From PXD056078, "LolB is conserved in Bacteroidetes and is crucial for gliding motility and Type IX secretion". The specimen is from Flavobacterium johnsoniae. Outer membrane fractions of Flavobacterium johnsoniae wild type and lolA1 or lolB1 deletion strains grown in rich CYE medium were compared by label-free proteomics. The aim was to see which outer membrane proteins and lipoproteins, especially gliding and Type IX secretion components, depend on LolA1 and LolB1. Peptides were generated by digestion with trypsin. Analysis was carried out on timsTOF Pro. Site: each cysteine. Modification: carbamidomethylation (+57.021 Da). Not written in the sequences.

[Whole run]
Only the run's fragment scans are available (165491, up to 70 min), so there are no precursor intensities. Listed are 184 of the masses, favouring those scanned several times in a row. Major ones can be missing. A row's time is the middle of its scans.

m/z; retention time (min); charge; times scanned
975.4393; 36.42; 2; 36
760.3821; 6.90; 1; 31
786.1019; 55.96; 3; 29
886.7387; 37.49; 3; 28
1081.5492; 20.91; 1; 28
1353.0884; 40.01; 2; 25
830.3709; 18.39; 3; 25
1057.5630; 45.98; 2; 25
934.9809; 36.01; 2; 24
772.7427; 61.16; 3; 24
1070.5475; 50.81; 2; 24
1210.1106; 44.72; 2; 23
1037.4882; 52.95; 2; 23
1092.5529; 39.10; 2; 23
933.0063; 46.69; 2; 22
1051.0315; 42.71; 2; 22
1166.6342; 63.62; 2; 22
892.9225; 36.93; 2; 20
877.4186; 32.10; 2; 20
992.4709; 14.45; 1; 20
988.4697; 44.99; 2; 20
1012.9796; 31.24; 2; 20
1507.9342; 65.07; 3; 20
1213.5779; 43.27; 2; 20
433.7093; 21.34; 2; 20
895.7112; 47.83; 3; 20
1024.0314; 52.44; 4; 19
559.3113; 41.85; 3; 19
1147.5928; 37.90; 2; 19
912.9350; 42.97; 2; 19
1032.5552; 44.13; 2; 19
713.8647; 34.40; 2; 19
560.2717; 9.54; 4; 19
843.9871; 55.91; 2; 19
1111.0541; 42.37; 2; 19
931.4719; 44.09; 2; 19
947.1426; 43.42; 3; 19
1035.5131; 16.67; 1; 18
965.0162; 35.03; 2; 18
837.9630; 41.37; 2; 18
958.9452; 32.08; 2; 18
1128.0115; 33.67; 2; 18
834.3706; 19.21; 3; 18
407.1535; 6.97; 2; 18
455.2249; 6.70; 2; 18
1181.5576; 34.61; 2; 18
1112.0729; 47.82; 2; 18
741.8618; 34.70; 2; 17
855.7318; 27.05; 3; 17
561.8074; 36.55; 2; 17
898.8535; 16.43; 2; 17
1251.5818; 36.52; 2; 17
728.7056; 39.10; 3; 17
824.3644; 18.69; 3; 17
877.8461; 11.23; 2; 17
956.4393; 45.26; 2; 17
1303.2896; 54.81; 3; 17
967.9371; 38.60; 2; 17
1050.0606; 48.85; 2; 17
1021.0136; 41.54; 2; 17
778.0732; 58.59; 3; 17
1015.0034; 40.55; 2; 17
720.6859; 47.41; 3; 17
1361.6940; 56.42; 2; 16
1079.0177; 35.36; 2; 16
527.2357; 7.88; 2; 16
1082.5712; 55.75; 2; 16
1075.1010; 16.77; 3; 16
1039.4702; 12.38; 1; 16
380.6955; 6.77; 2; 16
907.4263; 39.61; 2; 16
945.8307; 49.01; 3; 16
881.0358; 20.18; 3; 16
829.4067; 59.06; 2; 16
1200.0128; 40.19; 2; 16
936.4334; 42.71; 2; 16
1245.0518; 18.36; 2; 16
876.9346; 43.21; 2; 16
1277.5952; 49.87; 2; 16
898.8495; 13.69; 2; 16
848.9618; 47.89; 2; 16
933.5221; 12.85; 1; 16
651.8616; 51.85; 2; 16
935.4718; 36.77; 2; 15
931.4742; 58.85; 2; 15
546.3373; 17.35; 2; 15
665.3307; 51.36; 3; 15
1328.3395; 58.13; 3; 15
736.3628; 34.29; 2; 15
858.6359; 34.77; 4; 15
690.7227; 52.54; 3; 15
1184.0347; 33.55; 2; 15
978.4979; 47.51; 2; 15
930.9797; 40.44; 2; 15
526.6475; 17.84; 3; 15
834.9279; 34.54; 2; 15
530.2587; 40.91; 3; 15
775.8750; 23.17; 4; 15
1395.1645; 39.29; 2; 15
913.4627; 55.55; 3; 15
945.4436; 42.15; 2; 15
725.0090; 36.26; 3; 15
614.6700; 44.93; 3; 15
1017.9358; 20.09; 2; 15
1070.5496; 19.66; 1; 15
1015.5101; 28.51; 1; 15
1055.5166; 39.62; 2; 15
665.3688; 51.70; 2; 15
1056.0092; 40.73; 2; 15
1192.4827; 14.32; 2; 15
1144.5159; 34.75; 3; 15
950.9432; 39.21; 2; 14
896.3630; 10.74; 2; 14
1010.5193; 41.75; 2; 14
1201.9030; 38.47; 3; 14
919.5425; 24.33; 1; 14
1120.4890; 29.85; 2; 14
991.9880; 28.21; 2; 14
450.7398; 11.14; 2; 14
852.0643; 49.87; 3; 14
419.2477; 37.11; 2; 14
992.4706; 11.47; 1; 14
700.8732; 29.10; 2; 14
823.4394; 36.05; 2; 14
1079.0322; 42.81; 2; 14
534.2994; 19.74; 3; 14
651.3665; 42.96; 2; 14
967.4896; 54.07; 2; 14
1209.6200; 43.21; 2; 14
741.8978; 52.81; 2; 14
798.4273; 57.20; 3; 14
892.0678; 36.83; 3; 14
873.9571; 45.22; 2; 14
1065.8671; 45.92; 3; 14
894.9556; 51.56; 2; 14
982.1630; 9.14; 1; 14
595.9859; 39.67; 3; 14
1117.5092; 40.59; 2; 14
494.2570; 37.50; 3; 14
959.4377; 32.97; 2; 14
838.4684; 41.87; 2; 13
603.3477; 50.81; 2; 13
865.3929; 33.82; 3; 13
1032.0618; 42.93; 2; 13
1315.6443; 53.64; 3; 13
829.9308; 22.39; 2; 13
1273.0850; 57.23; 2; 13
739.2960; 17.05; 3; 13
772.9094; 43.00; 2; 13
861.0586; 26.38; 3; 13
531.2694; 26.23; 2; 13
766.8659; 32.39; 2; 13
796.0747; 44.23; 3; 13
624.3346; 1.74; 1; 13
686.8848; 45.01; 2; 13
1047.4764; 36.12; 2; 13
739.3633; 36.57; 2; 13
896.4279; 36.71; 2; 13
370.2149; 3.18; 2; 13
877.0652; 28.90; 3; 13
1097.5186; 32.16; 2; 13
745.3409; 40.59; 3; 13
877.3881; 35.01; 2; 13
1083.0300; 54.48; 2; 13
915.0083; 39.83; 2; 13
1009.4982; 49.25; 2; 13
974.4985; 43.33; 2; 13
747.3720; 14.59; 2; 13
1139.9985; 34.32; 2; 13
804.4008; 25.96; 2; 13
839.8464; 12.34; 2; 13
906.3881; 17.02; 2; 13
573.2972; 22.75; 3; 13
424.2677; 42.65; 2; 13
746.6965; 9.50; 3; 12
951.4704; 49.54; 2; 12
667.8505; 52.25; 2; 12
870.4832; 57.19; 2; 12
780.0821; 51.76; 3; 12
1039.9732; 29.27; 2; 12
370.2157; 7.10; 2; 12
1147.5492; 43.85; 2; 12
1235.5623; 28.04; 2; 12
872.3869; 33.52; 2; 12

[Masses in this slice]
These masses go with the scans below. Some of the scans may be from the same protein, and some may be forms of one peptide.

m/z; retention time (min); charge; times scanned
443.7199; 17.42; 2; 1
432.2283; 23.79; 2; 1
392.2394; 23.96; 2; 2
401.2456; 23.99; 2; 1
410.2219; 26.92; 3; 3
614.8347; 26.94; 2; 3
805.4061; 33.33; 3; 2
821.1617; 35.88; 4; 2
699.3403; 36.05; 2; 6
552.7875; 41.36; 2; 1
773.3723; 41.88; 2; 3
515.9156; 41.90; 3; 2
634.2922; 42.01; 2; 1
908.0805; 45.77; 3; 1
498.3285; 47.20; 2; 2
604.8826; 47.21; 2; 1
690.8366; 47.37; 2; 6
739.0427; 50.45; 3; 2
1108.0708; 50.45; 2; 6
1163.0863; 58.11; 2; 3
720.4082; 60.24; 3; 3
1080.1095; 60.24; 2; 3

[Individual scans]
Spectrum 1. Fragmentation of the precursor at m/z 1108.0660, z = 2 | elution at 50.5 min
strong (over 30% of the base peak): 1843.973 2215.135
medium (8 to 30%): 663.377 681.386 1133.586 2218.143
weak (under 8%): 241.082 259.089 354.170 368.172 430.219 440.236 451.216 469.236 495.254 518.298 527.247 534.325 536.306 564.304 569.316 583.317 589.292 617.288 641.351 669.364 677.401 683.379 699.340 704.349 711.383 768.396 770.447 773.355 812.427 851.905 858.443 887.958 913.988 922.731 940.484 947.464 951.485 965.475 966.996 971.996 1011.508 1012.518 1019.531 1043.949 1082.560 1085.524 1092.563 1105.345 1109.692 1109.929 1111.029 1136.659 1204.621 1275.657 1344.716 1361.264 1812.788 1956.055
Peak annotations: y10 = 1133.59, y11 = 1204.62, y12 = 1275.66, y17 = 1843.97, b2 = 259.09, b4 = 469.24, b6 = 681.39, b7 = 812.43, b8 = 940.48, b9 = 1011.51, b10 = 1082.56, y17-NH3++ = 913.99, b2-H2O = 241.08, b3-H2O = 354.17, b4-H2O = 451.22, b5-H2O = 564.30, b6-H2O = 663.38, prec = 2215.14, internal PLVMQ = 569.32
Peptide candidates:
- EEIPLVMQAAPADVYAQIEK: fairly confident
Source protein: Starch-binding associating with outer membrane (SAMN05444388_101373, A0A1M5GES7)

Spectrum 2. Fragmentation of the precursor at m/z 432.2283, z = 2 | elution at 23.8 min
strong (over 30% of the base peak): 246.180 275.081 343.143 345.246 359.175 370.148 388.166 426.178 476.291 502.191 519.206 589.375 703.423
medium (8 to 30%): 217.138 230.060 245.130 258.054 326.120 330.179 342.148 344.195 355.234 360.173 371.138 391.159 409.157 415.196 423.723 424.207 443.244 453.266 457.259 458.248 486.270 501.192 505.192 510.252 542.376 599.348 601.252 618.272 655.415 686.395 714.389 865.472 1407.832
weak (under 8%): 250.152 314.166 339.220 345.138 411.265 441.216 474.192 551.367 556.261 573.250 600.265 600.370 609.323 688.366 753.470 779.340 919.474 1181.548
Peak annotations: y2 = 246.18, y3 = 345.25, y4 = 476.29, y5 = 589.38, y6 = 703.42, b2 = 275.08, b3 = 388.17, b4 = 519.21, b5 = 618.27, y6-NH3 = 686.40, b2-NH3 = 258.05, b3-NH3 = 371.14, b4-H2O = 501.19, b5-H2O = 600.27, b5-NH3 = 601.25, a3 = 360.17, internal IM-CO = 217.14, internal IM = 245.13, internal NIM = 359.18
Peptide candidates:
- CNIMVVK: confident
Source protein: Starch-binding associating with outer membrane (SAMN05444388_101373, A0A1M5GES7)

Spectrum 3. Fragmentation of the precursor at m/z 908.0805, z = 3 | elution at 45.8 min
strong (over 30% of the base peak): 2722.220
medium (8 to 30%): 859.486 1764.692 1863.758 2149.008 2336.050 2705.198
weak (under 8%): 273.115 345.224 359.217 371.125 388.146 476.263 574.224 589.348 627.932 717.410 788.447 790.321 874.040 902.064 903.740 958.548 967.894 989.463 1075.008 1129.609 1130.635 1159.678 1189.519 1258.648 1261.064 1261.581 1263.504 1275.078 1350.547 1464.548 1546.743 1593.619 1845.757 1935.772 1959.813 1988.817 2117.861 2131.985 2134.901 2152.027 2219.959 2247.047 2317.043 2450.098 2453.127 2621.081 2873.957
Peak annotations: y3 = 345.22, y4 = 476.26, y5 = 589.35, y6 = 717.41, y7 = 788.45, y8 = 859.49, y9 = 958.55, y11 = 1129.61, y12 = 1258.65, y18++ = 989.46, y20 = 2149.01, y20++ = 1075.01, y22 = 2450.10, y23++ = 1261.06, b3 = 273.12, b4 = 388.15, b5 = 574.22, b14 = 1593.62, b16 = 1764.69, b17 = 1863.76, b18++ = 967.89, b22++ = 1189.52, y20-NH3 = 2131.99, y21-H2O = 2317.04, b4-NH3 = 371.13, b17-H2O = 1845.76, b19-NH3 = 1988.82, prec-H2O+++ = 902.06, prec = 2722.22
Peptide candidates:
- SNADWGNFERGDDEGNVAAQLMGIR: confident
Source protein: Starch-binding associating with outer membrane (SAMN05444388_101373, A0A1M5GES7)

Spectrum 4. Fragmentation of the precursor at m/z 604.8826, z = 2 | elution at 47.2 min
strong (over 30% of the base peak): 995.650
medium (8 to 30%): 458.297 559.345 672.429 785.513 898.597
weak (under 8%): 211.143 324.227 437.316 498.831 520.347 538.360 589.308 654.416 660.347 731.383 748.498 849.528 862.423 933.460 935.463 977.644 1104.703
Peak annotations: y4 = 458.30, y5 = 559.35, y6 = 672.43, y7 = 785.51, y8 = 898.60, y9 = 995.65, y6-H2O = 654.42, y9-H2O = 977.64, internal PL = 211.14, internal PLI = 324.23, internal PLILT = 538.36
Peptide candidates:
- NVPLILTPLTK: confident
Source protein: Starch-binding associating with outer membrane (SAMN05444388_101373, A0A1M5GES7)
Further peaks fit a co-eluting peptide: YLAMAAWLDR, charge 2, m/z 605.30; its peaks: y4 = 589.31, y5 = 660.35, y6 = 731.38, y7 = 862.42, y8 = 933.46

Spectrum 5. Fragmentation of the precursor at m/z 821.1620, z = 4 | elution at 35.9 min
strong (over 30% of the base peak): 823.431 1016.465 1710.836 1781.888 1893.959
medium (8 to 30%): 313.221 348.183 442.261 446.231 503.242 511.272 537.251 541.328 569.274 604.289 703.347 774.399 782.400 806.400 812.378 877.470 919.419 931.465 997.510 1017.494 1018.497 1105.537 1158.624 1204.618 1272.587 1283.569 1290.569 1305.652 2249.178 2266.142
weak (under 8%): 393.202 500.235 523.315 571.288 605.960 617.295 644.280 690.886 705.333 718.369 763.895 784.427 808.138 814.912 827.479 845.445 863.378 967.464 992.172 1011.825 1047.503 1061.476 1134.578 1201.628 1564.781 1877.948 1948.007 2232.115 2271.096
Peak annotations: y5 = 617.30, y9 = 919.42, y10 = 1016.47, b13++ = 718.37, b14++ = 782.40, b15 = 1710.84, b16 = 1781.89, b18++ = 997.51, b21 = 2266.14, b10-H2O = 1204.62, b17-NH3 = 1877.95, b23-H2O++ = 1201.63
Peptide candidates:
- AYLYDNKKPEAAAQFALVNGTPGGTSSYGYK: fairly confident
Source protein: Starch-binding associating with outer membrane (SAMN05444388_101373, A0A1M5GES7)

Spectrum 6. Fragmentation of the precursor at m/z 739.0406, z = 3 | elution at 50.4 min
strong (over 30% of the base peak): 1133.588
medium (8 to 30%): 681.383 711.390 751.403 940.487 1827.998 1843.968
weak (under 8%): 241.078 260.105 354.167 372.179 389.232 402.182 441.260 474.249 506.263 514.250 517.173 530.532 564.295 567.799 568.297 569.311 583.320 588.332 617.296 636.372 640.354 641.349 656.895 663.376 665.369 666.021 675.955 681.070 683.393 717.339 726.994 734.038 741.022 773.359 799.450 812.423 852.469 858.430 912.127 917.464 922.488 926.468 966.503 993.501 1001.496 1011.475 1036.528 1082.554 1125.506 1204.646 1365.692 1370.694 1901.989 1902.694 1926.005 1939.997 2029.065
Same neutral mass as scan 1, in a different charge state and at about the same time. The peaks in common include that scan's b6, b7, b8, b10, y10 and y17.
Peak annotations: y3 = 389.23, y5 = 588.33, y6 = 751.40, y9 = 1036.53, y10 = 1133.59, y17 = 1843.97, y17++ = 922.49, b3 = 372.18, b6 = 681.38, b7 = 812.42, b8 = 940.49, b10 = 1082.55, b13 = 1365.69, b18 = 1940.00, y8-H2O++ = 474.25, b2-H2O = 241.08, b3-H2O = 354.17, b5-H2O = 564.30, b6-H2O = 663.38, b9-H2O = 993.50, internal MQ = 260.11, internal MQAA = 402.18, internal PLVMQ = 569.31, internal PADVYA = 617.30, internal PLVMQA = 640.35
Peptide candidates:
- EEIPLVMQAAPADVYAQIEK: fairly confident
Source protein: Starch-binding associating with outer membrane (SAMN05444388_101373, A0A1M5GES7)

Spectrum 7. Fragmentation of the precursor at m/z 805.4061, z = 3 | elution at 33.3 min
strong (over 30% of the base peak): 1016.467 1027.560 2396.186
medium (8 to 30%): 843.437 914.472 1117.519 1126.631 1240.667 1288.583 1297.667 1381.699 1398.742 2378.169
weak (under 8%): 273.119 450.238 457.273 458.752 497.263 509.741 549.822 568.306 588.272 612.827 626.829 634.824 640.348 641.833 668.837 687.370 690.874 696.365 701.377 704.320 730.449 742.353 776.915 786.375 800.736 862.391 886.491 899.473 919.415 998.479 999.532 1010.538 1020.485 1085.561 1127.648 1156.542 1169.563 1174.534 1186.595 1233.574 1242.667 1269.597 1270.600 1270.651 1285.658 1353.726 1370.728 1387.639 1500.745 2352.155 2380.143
Compared with scan 5, this peptide measures about 867.42 Da lighter. Shared peaks include that scan's y9 and y10. Shifted by that mass: that scan's b16 to 914.47 (b9 here), b21 to 1398.74 (b14 here).
Peak annotations: y6 = 704.32, y8 = 862.39, y9 = 919.42, y10 = 1016.47, y11 = 1117.52, y12 = 1174.53, y13 = 1288.58, y14 = 1387.64, y15 = 1500.75, y16++ = 786.38, b5 = 497.26, b6 = 568.31, b7 = 696.37, b8 = 843.44, b9 = 914.47, b10 = 1027.56, b11 = 1126.63, b12 = 1240.67, b13 = 1297.67, b14 = 1398.74, b16++ = 776.92, b19++ = 899.47, y12-H2O = 1156.54, y15-NH3++ = 742.35, b10-NH3 = 1010.54, b13-H2O++ = 640.35, b14-NH3 = 1381.70, b14-H2O++ = 690.87, internal NGT = 273.12
Peptide candidates:
- KPEAAAQFALVNGTPGGTSSYGYK: confident
Source protein: Starch-binding associating with outer membrane (SAMN05444388_101373, A0A1M5GES7)

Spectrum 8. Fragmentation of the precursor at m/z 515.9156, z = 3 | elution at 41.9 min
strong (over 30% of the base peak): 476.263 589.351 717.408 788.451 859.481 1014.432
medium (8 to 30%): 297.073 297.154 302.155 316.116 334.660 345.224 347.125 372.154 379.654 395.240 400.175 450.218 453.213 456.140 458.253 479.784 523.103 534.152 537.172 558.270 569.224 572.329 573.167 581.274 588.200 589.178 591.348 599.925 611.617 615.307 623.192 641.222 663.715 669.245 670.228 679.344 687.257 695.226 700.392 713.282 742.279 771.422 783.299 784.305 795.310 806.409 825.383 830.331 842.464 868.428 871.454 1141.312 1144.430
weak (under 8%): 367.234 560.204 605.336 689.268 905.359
Against scan 3, this peptide measures about 1176.49 Da lighter. The peaks in common include that scan's y3, y4, y5, y6, y7 and y8. Shifted by that mass: that scan's b16 to 588.20 (b6 here), b17 to 687.26 (b7 here).
Peak annotations: y3 = 345.22, y4 = 476.26, y5 = 589.35, y6 = 717.41, y7 = 788.45, y8 = 859.48, y9++ = 479.78, b6 = 588.20, b7 = 687.26, y4-H2O = 458.25, y5-NH3 = 572.33, y6-NH3 = 700.39, y7-NH3 = 771.42, y8-NH3 = 842.46, b5-H2O = 456.14, b7-H2O = 669.25, b7-NH3 = 670.23, internal LMG = 302.16
Peptide candidates:
- GDDEGNVAAQLMGIR: confident
Source protein: Starch-binding associating with outer membrane (SAMN05444388_101373, A0A1M5GES7)

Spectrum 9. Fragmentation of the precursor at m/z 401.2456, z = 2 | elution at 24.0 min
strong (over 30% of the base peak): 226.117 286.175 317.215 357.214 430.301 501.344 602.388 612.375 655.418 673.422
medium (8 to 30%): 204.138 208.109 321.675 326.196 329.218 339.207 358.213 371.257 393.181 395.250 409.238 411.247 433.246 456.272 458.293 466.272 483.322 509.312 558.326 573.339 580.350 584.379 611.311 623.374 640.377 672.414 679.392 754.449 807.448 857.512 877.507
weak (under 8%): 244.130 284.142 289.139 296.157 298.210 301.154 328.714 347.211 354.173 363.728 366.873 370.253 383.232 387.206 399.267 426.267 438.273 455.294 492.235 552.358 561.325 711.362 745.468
Peak annotations: y2 = 204.14, y3 = 317.22, y4 = 430.30, y5 = 501.34, y6 = 602.39, y7 = 673.42, b4 = 301.15, y6-H2O = 584.38, y7-H2O = 655.42, y8-H2O++ = 363.73, b5-H2O = 354.17, b7-H2O = 580.35, internal AAT-H2O = 226.12, internal AAT = 244.13, internal TAL = 286.18, internal ATAL = 357.21
Peptide candidates:
- GAATALLGK: confident
Source protein: Starch-binding associating with outer membrane (SAMN05444388_101373, A0A1M5GES7)

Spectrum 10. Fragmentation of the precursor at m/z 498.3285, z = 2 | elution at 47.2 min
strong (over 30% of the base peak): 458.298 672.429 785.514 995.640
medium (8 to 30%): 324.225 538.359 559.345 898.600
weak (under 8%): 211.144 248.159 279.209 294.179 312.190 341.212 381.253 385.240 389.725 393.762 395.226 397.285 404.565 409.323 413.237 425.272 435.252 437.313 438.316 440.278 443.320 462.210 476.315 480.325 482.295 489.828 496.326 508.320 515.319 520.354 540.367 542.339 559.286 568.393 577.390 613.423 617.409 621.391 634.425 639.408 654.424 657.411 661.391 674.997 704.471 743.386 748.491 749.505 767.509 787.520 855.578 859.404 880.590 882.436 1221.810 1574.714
Against scan 4, the neutral mass is about 213.11 Da lighter. The peaks in common include scan 4's y4, y5, y6, y7 and y8.
Peak annotations: y2 = 248.16, y4 = 458.30, y5 = 559.35, y6 = 672.43, y7 = 785.51, y8 = 898.60, b2 = 211.14, b3 = 324.23, b4 = 437.31, b5 = 538.36, b7 = 748.49, y6-H2O = 654.42, y7-H2O = 767.51, y8-H2O = 880.59, b5-H2O = 520.35, b6-H2O = 617.41, internal LTP-H2O = 294.18, internal LTP = 312.19, internal TPLT = 413.24
Peptide candidates:
- PLILTPLTK: confident
Source protein: Starch-binding associating with outer membrane (SAMN05444388_101373, A0A1M5GES7)

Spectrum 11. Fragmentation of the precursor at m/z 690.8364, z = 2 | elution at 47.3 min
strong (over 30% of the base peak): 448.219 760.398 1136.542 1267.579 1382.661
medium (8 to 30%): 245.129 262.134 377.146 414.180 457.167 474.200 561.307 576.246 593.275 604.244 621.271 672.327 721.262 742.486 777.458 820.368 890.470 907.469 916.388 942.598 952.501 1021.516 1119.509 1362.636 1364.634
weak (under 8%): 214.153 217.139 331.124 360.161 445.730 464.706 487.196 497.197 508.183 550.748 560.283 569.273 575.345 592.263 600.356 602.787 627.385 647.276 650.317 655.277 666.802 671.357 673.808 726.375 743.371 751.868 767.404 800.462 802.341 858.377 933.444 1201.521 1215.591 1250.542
Peak annotations: y3 = 448.22, y4 = 561.31, y6 = 760.40, y7 = 907.47, y8 = 1021.52, y9 = 1136.54, y10 = 1267.58, b2 = 245.13, b3 = 360.16, b4 = 474.20, b5 = 621.27, b7 = 820.37, b8 = 933.44, b9 = 1119.51, y5-H2O = 671.36, y5-NH3 = 672.33, y6-NH3 = 743.37, y7-NH3++ = 445.73, y10-NH3 = 1250.54, b4-NH3 = 457.17, b5-NH3 = 604.24, b7-H2O = 802.34, a2 = 217.14, a5 = 593.28, internal DNF = 377.15, internal MDNF = 508.18
Peptide candidates:
- LMDNFAQLWDK: confident
Source protein: Starch-binding associating with outer membrane (SAMN05444388_101373, A0A1M5GES7)

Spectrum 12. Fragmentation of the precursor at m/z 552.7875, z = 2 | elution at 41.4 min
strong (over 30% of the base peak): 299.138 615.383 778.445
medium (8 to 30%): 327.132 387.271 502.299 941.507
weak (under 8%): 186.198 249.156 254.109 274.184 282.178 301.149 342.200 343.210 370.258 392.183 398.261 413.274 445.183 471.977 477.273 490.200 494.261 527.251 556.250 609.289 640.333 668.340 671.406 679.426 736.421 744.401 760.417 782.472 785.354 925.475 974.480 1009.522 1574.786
Peak annotations: y2 = 274.18, y3 = 387.27, y4 = 502.30, y5 = 615.38, y6 = 778.45, y7 = 941.51, b2 = 327.13, b3 = 490.20, a2 = 299.14, internal LDL = 342.20, internal YLD = 392.18
Peptide candidates:
- YYYLDLVR: confident
Source protein: Starch-binding associating with outer membrane (SAMN05444388_101373, A0A1M5GES7)

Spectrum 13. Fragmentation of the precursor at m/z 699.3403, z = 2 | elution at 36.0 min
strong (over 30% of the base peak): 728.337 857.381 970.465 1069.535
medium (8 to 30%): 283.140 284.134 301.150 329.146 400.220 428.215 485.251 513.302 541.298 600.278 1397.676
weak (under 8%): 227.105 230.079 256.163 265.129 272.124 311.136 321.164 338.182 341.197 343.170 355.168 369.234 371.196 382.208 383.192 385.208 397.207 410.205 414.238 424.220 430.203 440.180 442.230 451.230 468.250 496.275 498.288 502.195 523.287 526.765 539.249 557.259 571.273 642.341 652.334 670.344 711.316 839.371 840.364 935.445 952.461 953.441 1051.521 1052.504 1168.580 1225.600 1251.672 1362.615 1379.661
Peak annotations: y2 = 338.18, y3 = 485.25, y4 = 600.28, y5 = 728.34, y6 = 857.38, y7 = 970.47, y8 = 1069.54, b3 = 230.08, b4 = 329.15, b5 = 428.22, b6 = 541.30, b7 = 670.34, y5-NH3 = 711.32, y6-H2O = 839.37, y7-H2O = 952.46, y7-NH3 = 953.44, y8-H2O = 1051.52, y8-NH3 = 1052.50, b4-H2O = 311.14, b5-H2O = 410.21, b6-H2O = 523.29, b7-H2O = 652.33, a4 = 301.15, a5 = 400.22, a6 = 513.30, prec = 1397.68, internal DGV = 272.12, internal LEQ = 371.20
Peptide candidates:
- GDGVVLEQDFYR: confident
Source protein: Starch-binding associating with outer membrane (SAMN05444388_101373, A0A1M5GES7)

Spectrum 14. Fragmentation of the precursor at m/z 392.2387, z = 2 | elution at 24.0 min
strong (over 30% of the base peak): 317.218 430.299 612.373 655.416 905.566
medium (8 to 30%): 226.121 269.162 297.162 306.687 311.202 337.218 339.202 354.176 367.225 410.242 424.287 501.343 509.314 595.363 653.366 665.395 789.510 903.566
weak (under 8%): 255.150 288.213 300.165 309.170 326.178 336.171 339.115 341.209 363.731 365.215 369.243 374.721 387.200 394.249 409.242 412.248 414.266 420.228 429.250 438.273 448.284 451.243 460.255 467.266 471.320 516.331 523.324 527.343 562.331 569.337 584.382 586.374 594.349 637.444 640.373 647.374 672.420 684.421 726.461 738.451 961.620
Compared with scan 9, this peptide measures about 18.01 Da lighter. Shared peaks include scan 9's y3, y4 and y5. Moved by the same mass: that scan's y6 to 584.38, y7 to 655.42.
Peak annotations: y3 = 317.22, y4 = 430.30, y5 = 501.34, y6 = 584.38, y7 = 655.42, y8 = 726.46, y8++ = 363.73, b5 = 354.18, b6 = 467.27, b5-H2O = 336.17, b7-H2O = 562.33, internal AAT[Dehydrated] = 226.12, internal AT[Dehydrated]AL = 339.20
Peptide candidates:
- GAAT[Dehydrated]ALLGK: fairly confident
Source protein: Starch-binding associating with outer membrane (SAMN05444388_101373, A0A1M5GES7)

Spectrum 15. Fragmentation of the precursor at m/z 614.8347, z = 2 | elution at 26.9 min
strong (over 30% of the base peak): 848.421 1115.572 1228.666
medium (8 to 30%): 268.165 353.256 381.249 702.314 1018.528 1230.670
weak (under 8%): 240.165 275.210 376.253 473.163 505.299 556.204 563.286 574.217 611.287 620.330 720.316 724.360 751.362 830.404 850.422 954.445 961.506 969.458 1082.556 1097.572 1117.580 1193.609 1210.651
Peak annotations: y2 = 275.21, y3 = 376.25, y4 = 505.30, y5 = 620.33, y6 = 751.36, y7 = 848.42, y8 = 961.51, y9 = 1018.53, y10 = 1115.57, b3 = 268.17, b4 = 381.25, b7 = 724.36, b9 = 954.45, b10 = 1082.56, y7-H2O = 830.40, y10-H2O = 1097.57, a4 = 353.26, prec = 1228.67, internal PMDET = 574.22, internal PGIPMD = 611.29, internal PMDETK = 702.31
Peptide candidates:
- LPGIPMDETKK: confident
Source protein: Starch-binding associating with outer membrane (SAMN05444388_101373, A0A1M5GES7)

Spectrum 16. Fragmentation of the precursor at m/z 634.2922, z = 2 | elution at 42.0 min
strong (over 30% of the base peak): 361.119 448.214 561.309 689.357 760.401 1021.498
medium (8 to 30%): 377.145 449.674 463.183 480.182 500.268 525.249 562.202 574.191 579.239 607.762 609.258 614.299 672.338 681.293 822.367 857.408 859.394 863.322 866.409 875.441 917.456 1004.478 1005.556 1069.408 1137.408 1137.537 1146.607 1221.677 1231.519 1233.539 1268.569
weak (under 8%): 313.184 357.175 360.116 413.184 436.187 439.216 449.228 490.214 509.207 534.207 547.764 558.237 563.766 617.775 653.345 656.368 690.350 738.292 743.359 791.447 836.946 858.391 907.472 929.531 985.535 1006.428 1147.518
Relative to scan 11, the neutral mass is about 113.09 Da lighter. The peaks in common include that scan's y3, y4, y6, y7 and y8. Moved by the same mass: scan 11's b4 to 361.12 (b3 here), b9 to 1006.43 (b8 here).
Peak annotations: y3 = 448.21, y4 = 561.31, y5 = 689.36, y6 = 760.40, y7 = 907.47, y8 = 1021.50, b3 = 361.12, b8 = 1006.43, y5-NH3 = 672.34, y6-NH3 = 743.36, y8-NH3 = 1004.48, b5-NH3 = 562.20, internal AQL = 313.18, internal DNF = 377.15
Peptide candidates:
- MDNFAQLWDK: confident
Source protein: Starch-binding associating with outer membrane (SAMN05444388_101373, A0A1M5GES7)

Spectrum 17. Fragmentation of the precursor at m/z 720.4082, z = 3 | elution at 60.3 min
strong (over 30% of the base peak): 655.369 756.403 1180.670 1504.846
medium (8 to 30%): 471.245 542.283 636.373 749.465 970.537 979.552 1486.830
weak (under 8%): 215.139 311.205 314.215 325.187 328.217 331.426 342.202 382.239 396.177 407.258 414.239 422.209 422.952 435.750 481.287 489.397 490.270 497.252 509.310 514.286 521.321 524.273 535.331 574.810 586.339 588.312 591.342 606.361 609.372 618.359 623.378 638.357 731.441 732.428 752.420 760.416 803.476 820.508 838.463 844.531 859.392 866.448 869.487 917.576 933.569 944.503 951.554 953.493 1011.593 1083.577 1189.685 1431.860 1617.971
Peak annotations: y5 = 588.31, y7 = 756.40, y8 = 869.49, y9 = 970.54, y11 = 1180.67, y14 = 1504.85, b3 = 342.20, b4 = 471.25, b5 = 542.28, b6 = 655.37, b7 = 752.42, b9 = 979.55, b11 = 1189.69, y14-H2O = 1486.83, b5-H2O = 524.27, a5 = 514.29, a9 = 951.55, internal IT = 215.14, internal IPN = 325.19, internal PNLPIT = 636.37
Peptide candidates:
- DLIEAIPNLPITLPANELGR: confident
Source protein: Starch-binding associating with outer membrane (SAMN05444388_101373, A0A1M5GES7)

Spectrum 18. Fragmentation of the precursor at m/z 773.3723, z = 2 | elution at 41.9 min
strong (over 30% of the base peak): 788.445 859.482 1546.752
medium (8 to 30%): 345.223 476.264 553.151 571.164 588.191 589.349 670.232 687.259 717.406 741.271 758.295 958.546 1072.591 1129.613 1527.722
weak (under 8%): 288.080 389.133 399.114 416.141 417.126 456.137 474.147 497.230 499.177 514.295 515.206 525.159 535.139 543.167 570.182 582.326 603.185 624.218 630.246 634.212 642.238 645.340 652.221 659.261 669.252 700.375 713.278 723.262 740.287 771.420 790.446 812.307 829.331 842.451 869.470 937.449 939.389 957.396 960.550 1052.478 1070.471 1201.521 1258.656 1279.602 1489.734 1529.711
The same neutral mass as scan 8, at another charge and at about the same time. Shared peaks include that scan's b6, b7, y3, y4, y5, y6, y7 and y8.
Peak annotations: y3 = 345.22, y4 = 476.26, y5 = 589.35, y6 = 717.41, y7 = 788.45, y8 = 859.48, y9 = 958.55, y10 = 1072.59, y11 = 1129.61, y12 = 1258.66, b3 = 288.08, b4 = 417.13, b5 = 474.15, b6 = 588.19, b7 = 687.26, b8 = 758.30, b9 = 829.33, b10 = 957.40, b11 = 1070.47, b12 = 1201.52, y6-NH3 = 700.38, y7-NH3 = 771.42, y8-NH3 = 842.45, b4-H2O = 399.11, b5-H2O = 456.14, b6-H2O = 570.18, b6-NH3 = 571.16, b7-H2O = 669.25, b7-NH3 = 670.23, b8-H2O = 740.29, b8-NH3 = 741.27, b9-NH3 = 812.31, b10-H2O = 939.39, a4 = 389.13, a7 = 659.26, internal DEGN = 416.14
Peptide candidates:
- GDDEGNVAAQLMGIR: confident
Source protein: Starch-binding associating with outer membrane (SAMN05444388_101373, A0A1M5GES7)
Further peaks fit a co-eluting peptide: GPIGGDLYEMPLER, charge 2, m/z 773.88; its peaks: y4 = 514.30, y5 = 645.34, y7 = 937.45, y11 = 1279.60, y13 = 1489.73

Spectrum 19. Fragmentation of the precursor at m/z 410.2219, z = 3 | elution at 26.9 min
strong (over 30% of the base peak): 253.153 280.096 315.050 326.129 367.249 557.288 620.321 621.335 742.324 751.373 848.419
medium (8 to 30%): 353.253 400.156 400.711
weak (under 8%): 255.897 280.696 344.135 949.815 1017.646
The same neutral mass as scan 15, in a different charge state and at about the same time. Recurring here: that scan's y5, y6 and y7.
Peak annotations: y4++ = 253.15, y5 = 620.32, y6 = 751.37, y7 = 848.42
Peptide candidates:
- LPGIPMDETKK: fairly confident
Source protein: Starch-binding associating with outer membrane (SAMN05444388_101373, A0A1M5GES7)

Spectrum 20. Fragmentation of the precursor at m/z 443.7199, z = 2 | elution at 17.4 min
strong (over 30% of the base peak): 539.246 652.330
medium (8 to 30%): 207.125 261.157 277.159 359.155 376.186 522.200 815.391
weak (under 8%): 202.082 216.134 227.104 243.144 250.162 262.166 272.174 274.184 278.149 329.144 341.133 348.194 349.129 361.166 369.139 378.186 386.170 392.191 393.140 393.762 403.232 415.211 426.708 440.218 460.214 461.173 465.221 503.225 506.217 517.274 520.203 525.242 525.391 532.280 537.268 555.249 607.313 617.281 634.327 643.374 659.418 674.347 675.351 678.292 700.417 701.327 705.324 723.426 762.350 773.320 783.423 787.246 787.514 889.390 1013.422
Peak annotations: y2 = 261.16, y3 = 376.19, y4 = 539.25, y5 = 652.33, y6 = 815.39, b3 = 348.19, y2-H2O = 243.14, y3-NH3 = 359.16, y5-H2O = 634.33, internal YDN = 393.14, internal YLY = 440.22, internal YLYD = 555.25
Peptide candidates:
- AYLYDNK: confident
Source protein: Starch-binding associating with outer membrane (SAMN05444388_101373, A0A1M5GES7)

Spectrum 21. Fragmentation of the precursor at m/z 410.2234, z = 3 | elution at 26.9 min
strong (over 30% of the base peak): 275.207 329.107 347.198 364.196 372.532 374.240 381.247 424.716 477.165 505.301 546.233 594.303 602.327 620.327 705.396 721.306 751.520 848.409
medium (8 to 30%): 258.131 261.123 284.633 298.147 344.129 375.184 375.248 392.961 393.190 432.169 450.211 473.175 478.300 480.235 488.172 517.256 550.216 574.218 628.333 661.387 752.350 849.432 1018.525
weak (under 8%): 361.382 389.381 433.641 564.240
Same neutral mass as scan 15, in a different charge state and at about the same time. Recurring here: that scan's b4, y2, y4, y5, y7 and y9.
Peak annotations: y2 = 275.21, y4 = 505.30, y5 = 620.33, y7 = 848.41, y7++ = 424.72, y9 = 1018.53, y10+++ = 372.53, b4 = 381.25, b5 = 478.30, internal PMD = 344.13, internal MDET = 477.17, internal PMDET = 574.22
Peptide candidates:
- LPGIPMDETKK: confident
Source protein: Starch-binding associating with outer membrane (SAMN05444388_101373, A0A1M5GES7)

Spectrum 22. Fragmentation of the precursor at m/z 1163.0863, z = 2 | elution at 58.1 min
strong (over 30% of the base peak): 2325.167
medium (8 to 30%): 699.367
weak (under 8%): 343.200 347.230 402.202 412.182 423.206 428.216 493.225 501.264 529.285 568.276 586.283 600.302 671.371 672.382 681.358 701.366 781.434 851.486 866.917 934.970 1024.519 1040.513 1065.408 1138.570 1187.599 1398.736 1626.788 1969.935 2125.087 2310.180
Peak annotations: y3 = 347.23, y7 = 781.43, y9 = 1024.52, y10 = 1138.57, y14 = 1626.79, y20 = 2125.09, b7 = 586.28, b8 = 699.37, b12 = 1187.60, b7-H2O = 568.28, b8-H2O = 681.36, a8 = 671.37, prec = 2325.17, internal TAGL = 343.20
Peptide candidates:
- EAGVTAGLPDYINGWGFMVVTK: fairly confident
Source protein: Starch-binding associating with outer membrane (SAMN05444388_101373, A0A1M5GES7)

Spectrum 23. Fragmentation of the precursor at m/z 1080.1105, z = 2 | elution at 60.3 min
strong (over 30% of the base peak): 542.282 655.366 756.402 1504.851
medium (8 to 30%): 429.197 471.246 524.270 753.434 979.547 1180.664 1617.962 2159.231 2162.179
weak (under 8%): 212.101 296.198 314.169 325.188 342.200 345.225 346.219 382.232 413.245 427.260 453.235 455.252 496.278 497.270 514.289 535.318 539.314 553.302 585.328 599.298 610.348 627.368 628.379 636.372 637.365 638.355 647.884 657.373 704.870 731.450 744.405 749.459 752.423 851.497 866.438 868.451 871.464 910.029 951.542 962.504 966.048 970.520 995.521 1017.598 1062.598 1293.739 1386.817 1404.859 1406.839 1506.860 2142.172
Same neutral mass as scan 17, in a different charge state and at about the same time. Shared peaks include that scan's b5, b6, b7, b9, y7, y9, y11 and y14.
Peak annotations: y3 = 345.23, y7 = 756.40, y9 = 970.52, y11 = 1180.66, y12 = 1293.74, y14 = 1504.85, y15 = 1617.96, y18++ = 966.05, b3 = 342.20, b4 = 471.25, b5 = 542.28, b6 = 655.37, b7 = 752.42, b9 = 979.55, y14-NH3++ = 744.41, b4-H2O = 453.24, b5-H2O = 524.27, b6-H2O = 637.37, b9-NH3 = 962.50, a5 = 514.29, a6 = 627.37, internal PN = 212.10, internal IEA = 314.17, internal IPN = 325.19, internal PNLPIT = 636.37
Peptide candidates:
- DLIEAIPNLPITLPANELGR: confident
Source protein: Starch-binding associating with outer membrane (SAMN05444388_101373, A0A1M5GES7)

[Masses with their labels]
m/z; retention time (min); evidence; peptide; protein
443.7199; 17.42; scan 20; AYLYDNK; Starch-binding associating with outer membrane (A0A1M5GES7)
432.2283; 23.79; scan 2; CNIMVVK; Starch-binding associating with outer membrane (A0A1M5GES7)
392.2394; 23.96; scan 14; GAAT[Dehydrated]ALLGK; Starch-binding associating with outer membrane (A0A1M5GES7)
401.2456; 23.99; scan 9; GAATALLGK; Starch-binding associating with outer membrane (A0A1M5GES7)
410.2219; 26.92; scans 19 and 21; LPGIPMDETKK; Starch-binding associating with outer membrane (A0A1M5GES7)
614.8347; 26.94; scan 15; LPGIPMDETKK; Starch-binding associating with outer membrane (A0A1M5GES7)
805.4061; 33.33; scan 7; KPEAAAQFALVNGTPGGTSSYGYK; Starch-binding associating with outer membrane (A0A1M5GES7)
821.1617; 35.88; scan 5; AYLYDNKKPEAAAQFALVNGTPGGTSSYGYK; Starch-binding associating with outer membrane (A0A1M5GES7)
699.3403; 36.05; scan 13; GDGVVLEQDFYR; Starch-binding associating with outer membrane (A0A1M5GES7)
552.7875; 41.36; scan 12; YYYLDLVR; Starch-binding associating with outer membrane (A0A1M5GES7)
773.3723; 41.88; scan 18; GDDEGNVAAQLMGIR; Starch-binding associating with outer membrane (A0A1M5GES7)
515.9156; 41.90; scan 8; GDDEGNVAAQLMGIR; Starch-binding associating with outer membrane (A0A1M5GES7)
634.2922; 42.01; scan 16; MDNFAQLWDK; Starch-binding associating with outer membrane (A0A1M5GES7)
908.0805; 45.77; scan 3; SNADWGNFERGDDEGNVAAQLMGIR; Starch-binding associating with outer membrane (A0A1M5GES7)
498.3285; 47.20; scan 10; PLILTPLTK; Starch-binding associating with outer membrane (A0A1M5GES7)
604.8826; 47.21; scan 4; NVPLILTPLTK; Starch-binding associating with outer membrane (A0A1M5GES7)
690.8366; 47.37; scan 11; LMDNFAQLWDK; Starch-binding associating with outer membrane (A0A1M5GES7)
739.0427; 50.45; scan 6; EEIPLVMQAAPADVYAQIEK; Starch-binding associating with outer membrane (A0A1M5GES7)
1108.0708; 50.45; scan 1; EEIPLVMQAAPADVYAQIEK; Starch-binding associating with outer membrane (A0A1M5GES7)
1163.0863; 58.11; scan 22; EAGVTAGLPDYINGWGFMVVTK; Starch-binding associating with outer membrane (A0A1M5GES7)
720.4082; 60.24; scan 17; DLIEAIPNLPITLPANELGR; Starch-binding associating with outer membrane (A0A1M5GES7)
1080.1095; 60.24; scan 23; DLIEAIPNLPITLPANELGR; Starch-binding associating with outer membrane (A0A1M5GES7)

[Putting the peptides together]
- Scans 1, 2, 3, 4, 5, 6, 7, 8, 9, 10, 11, 12, 13, 14, 15, 16, 17, 18, 19, 20, 21, 22 and 23: 17 peptides of Starch-binding associating with outer membrane (SAMN05444388_101373, A0A1M5GES7). These scans cover residues 32-43, 122-139, 152-159, 163-213, 217-267, 285-309 and 315-336 of its 511 residues.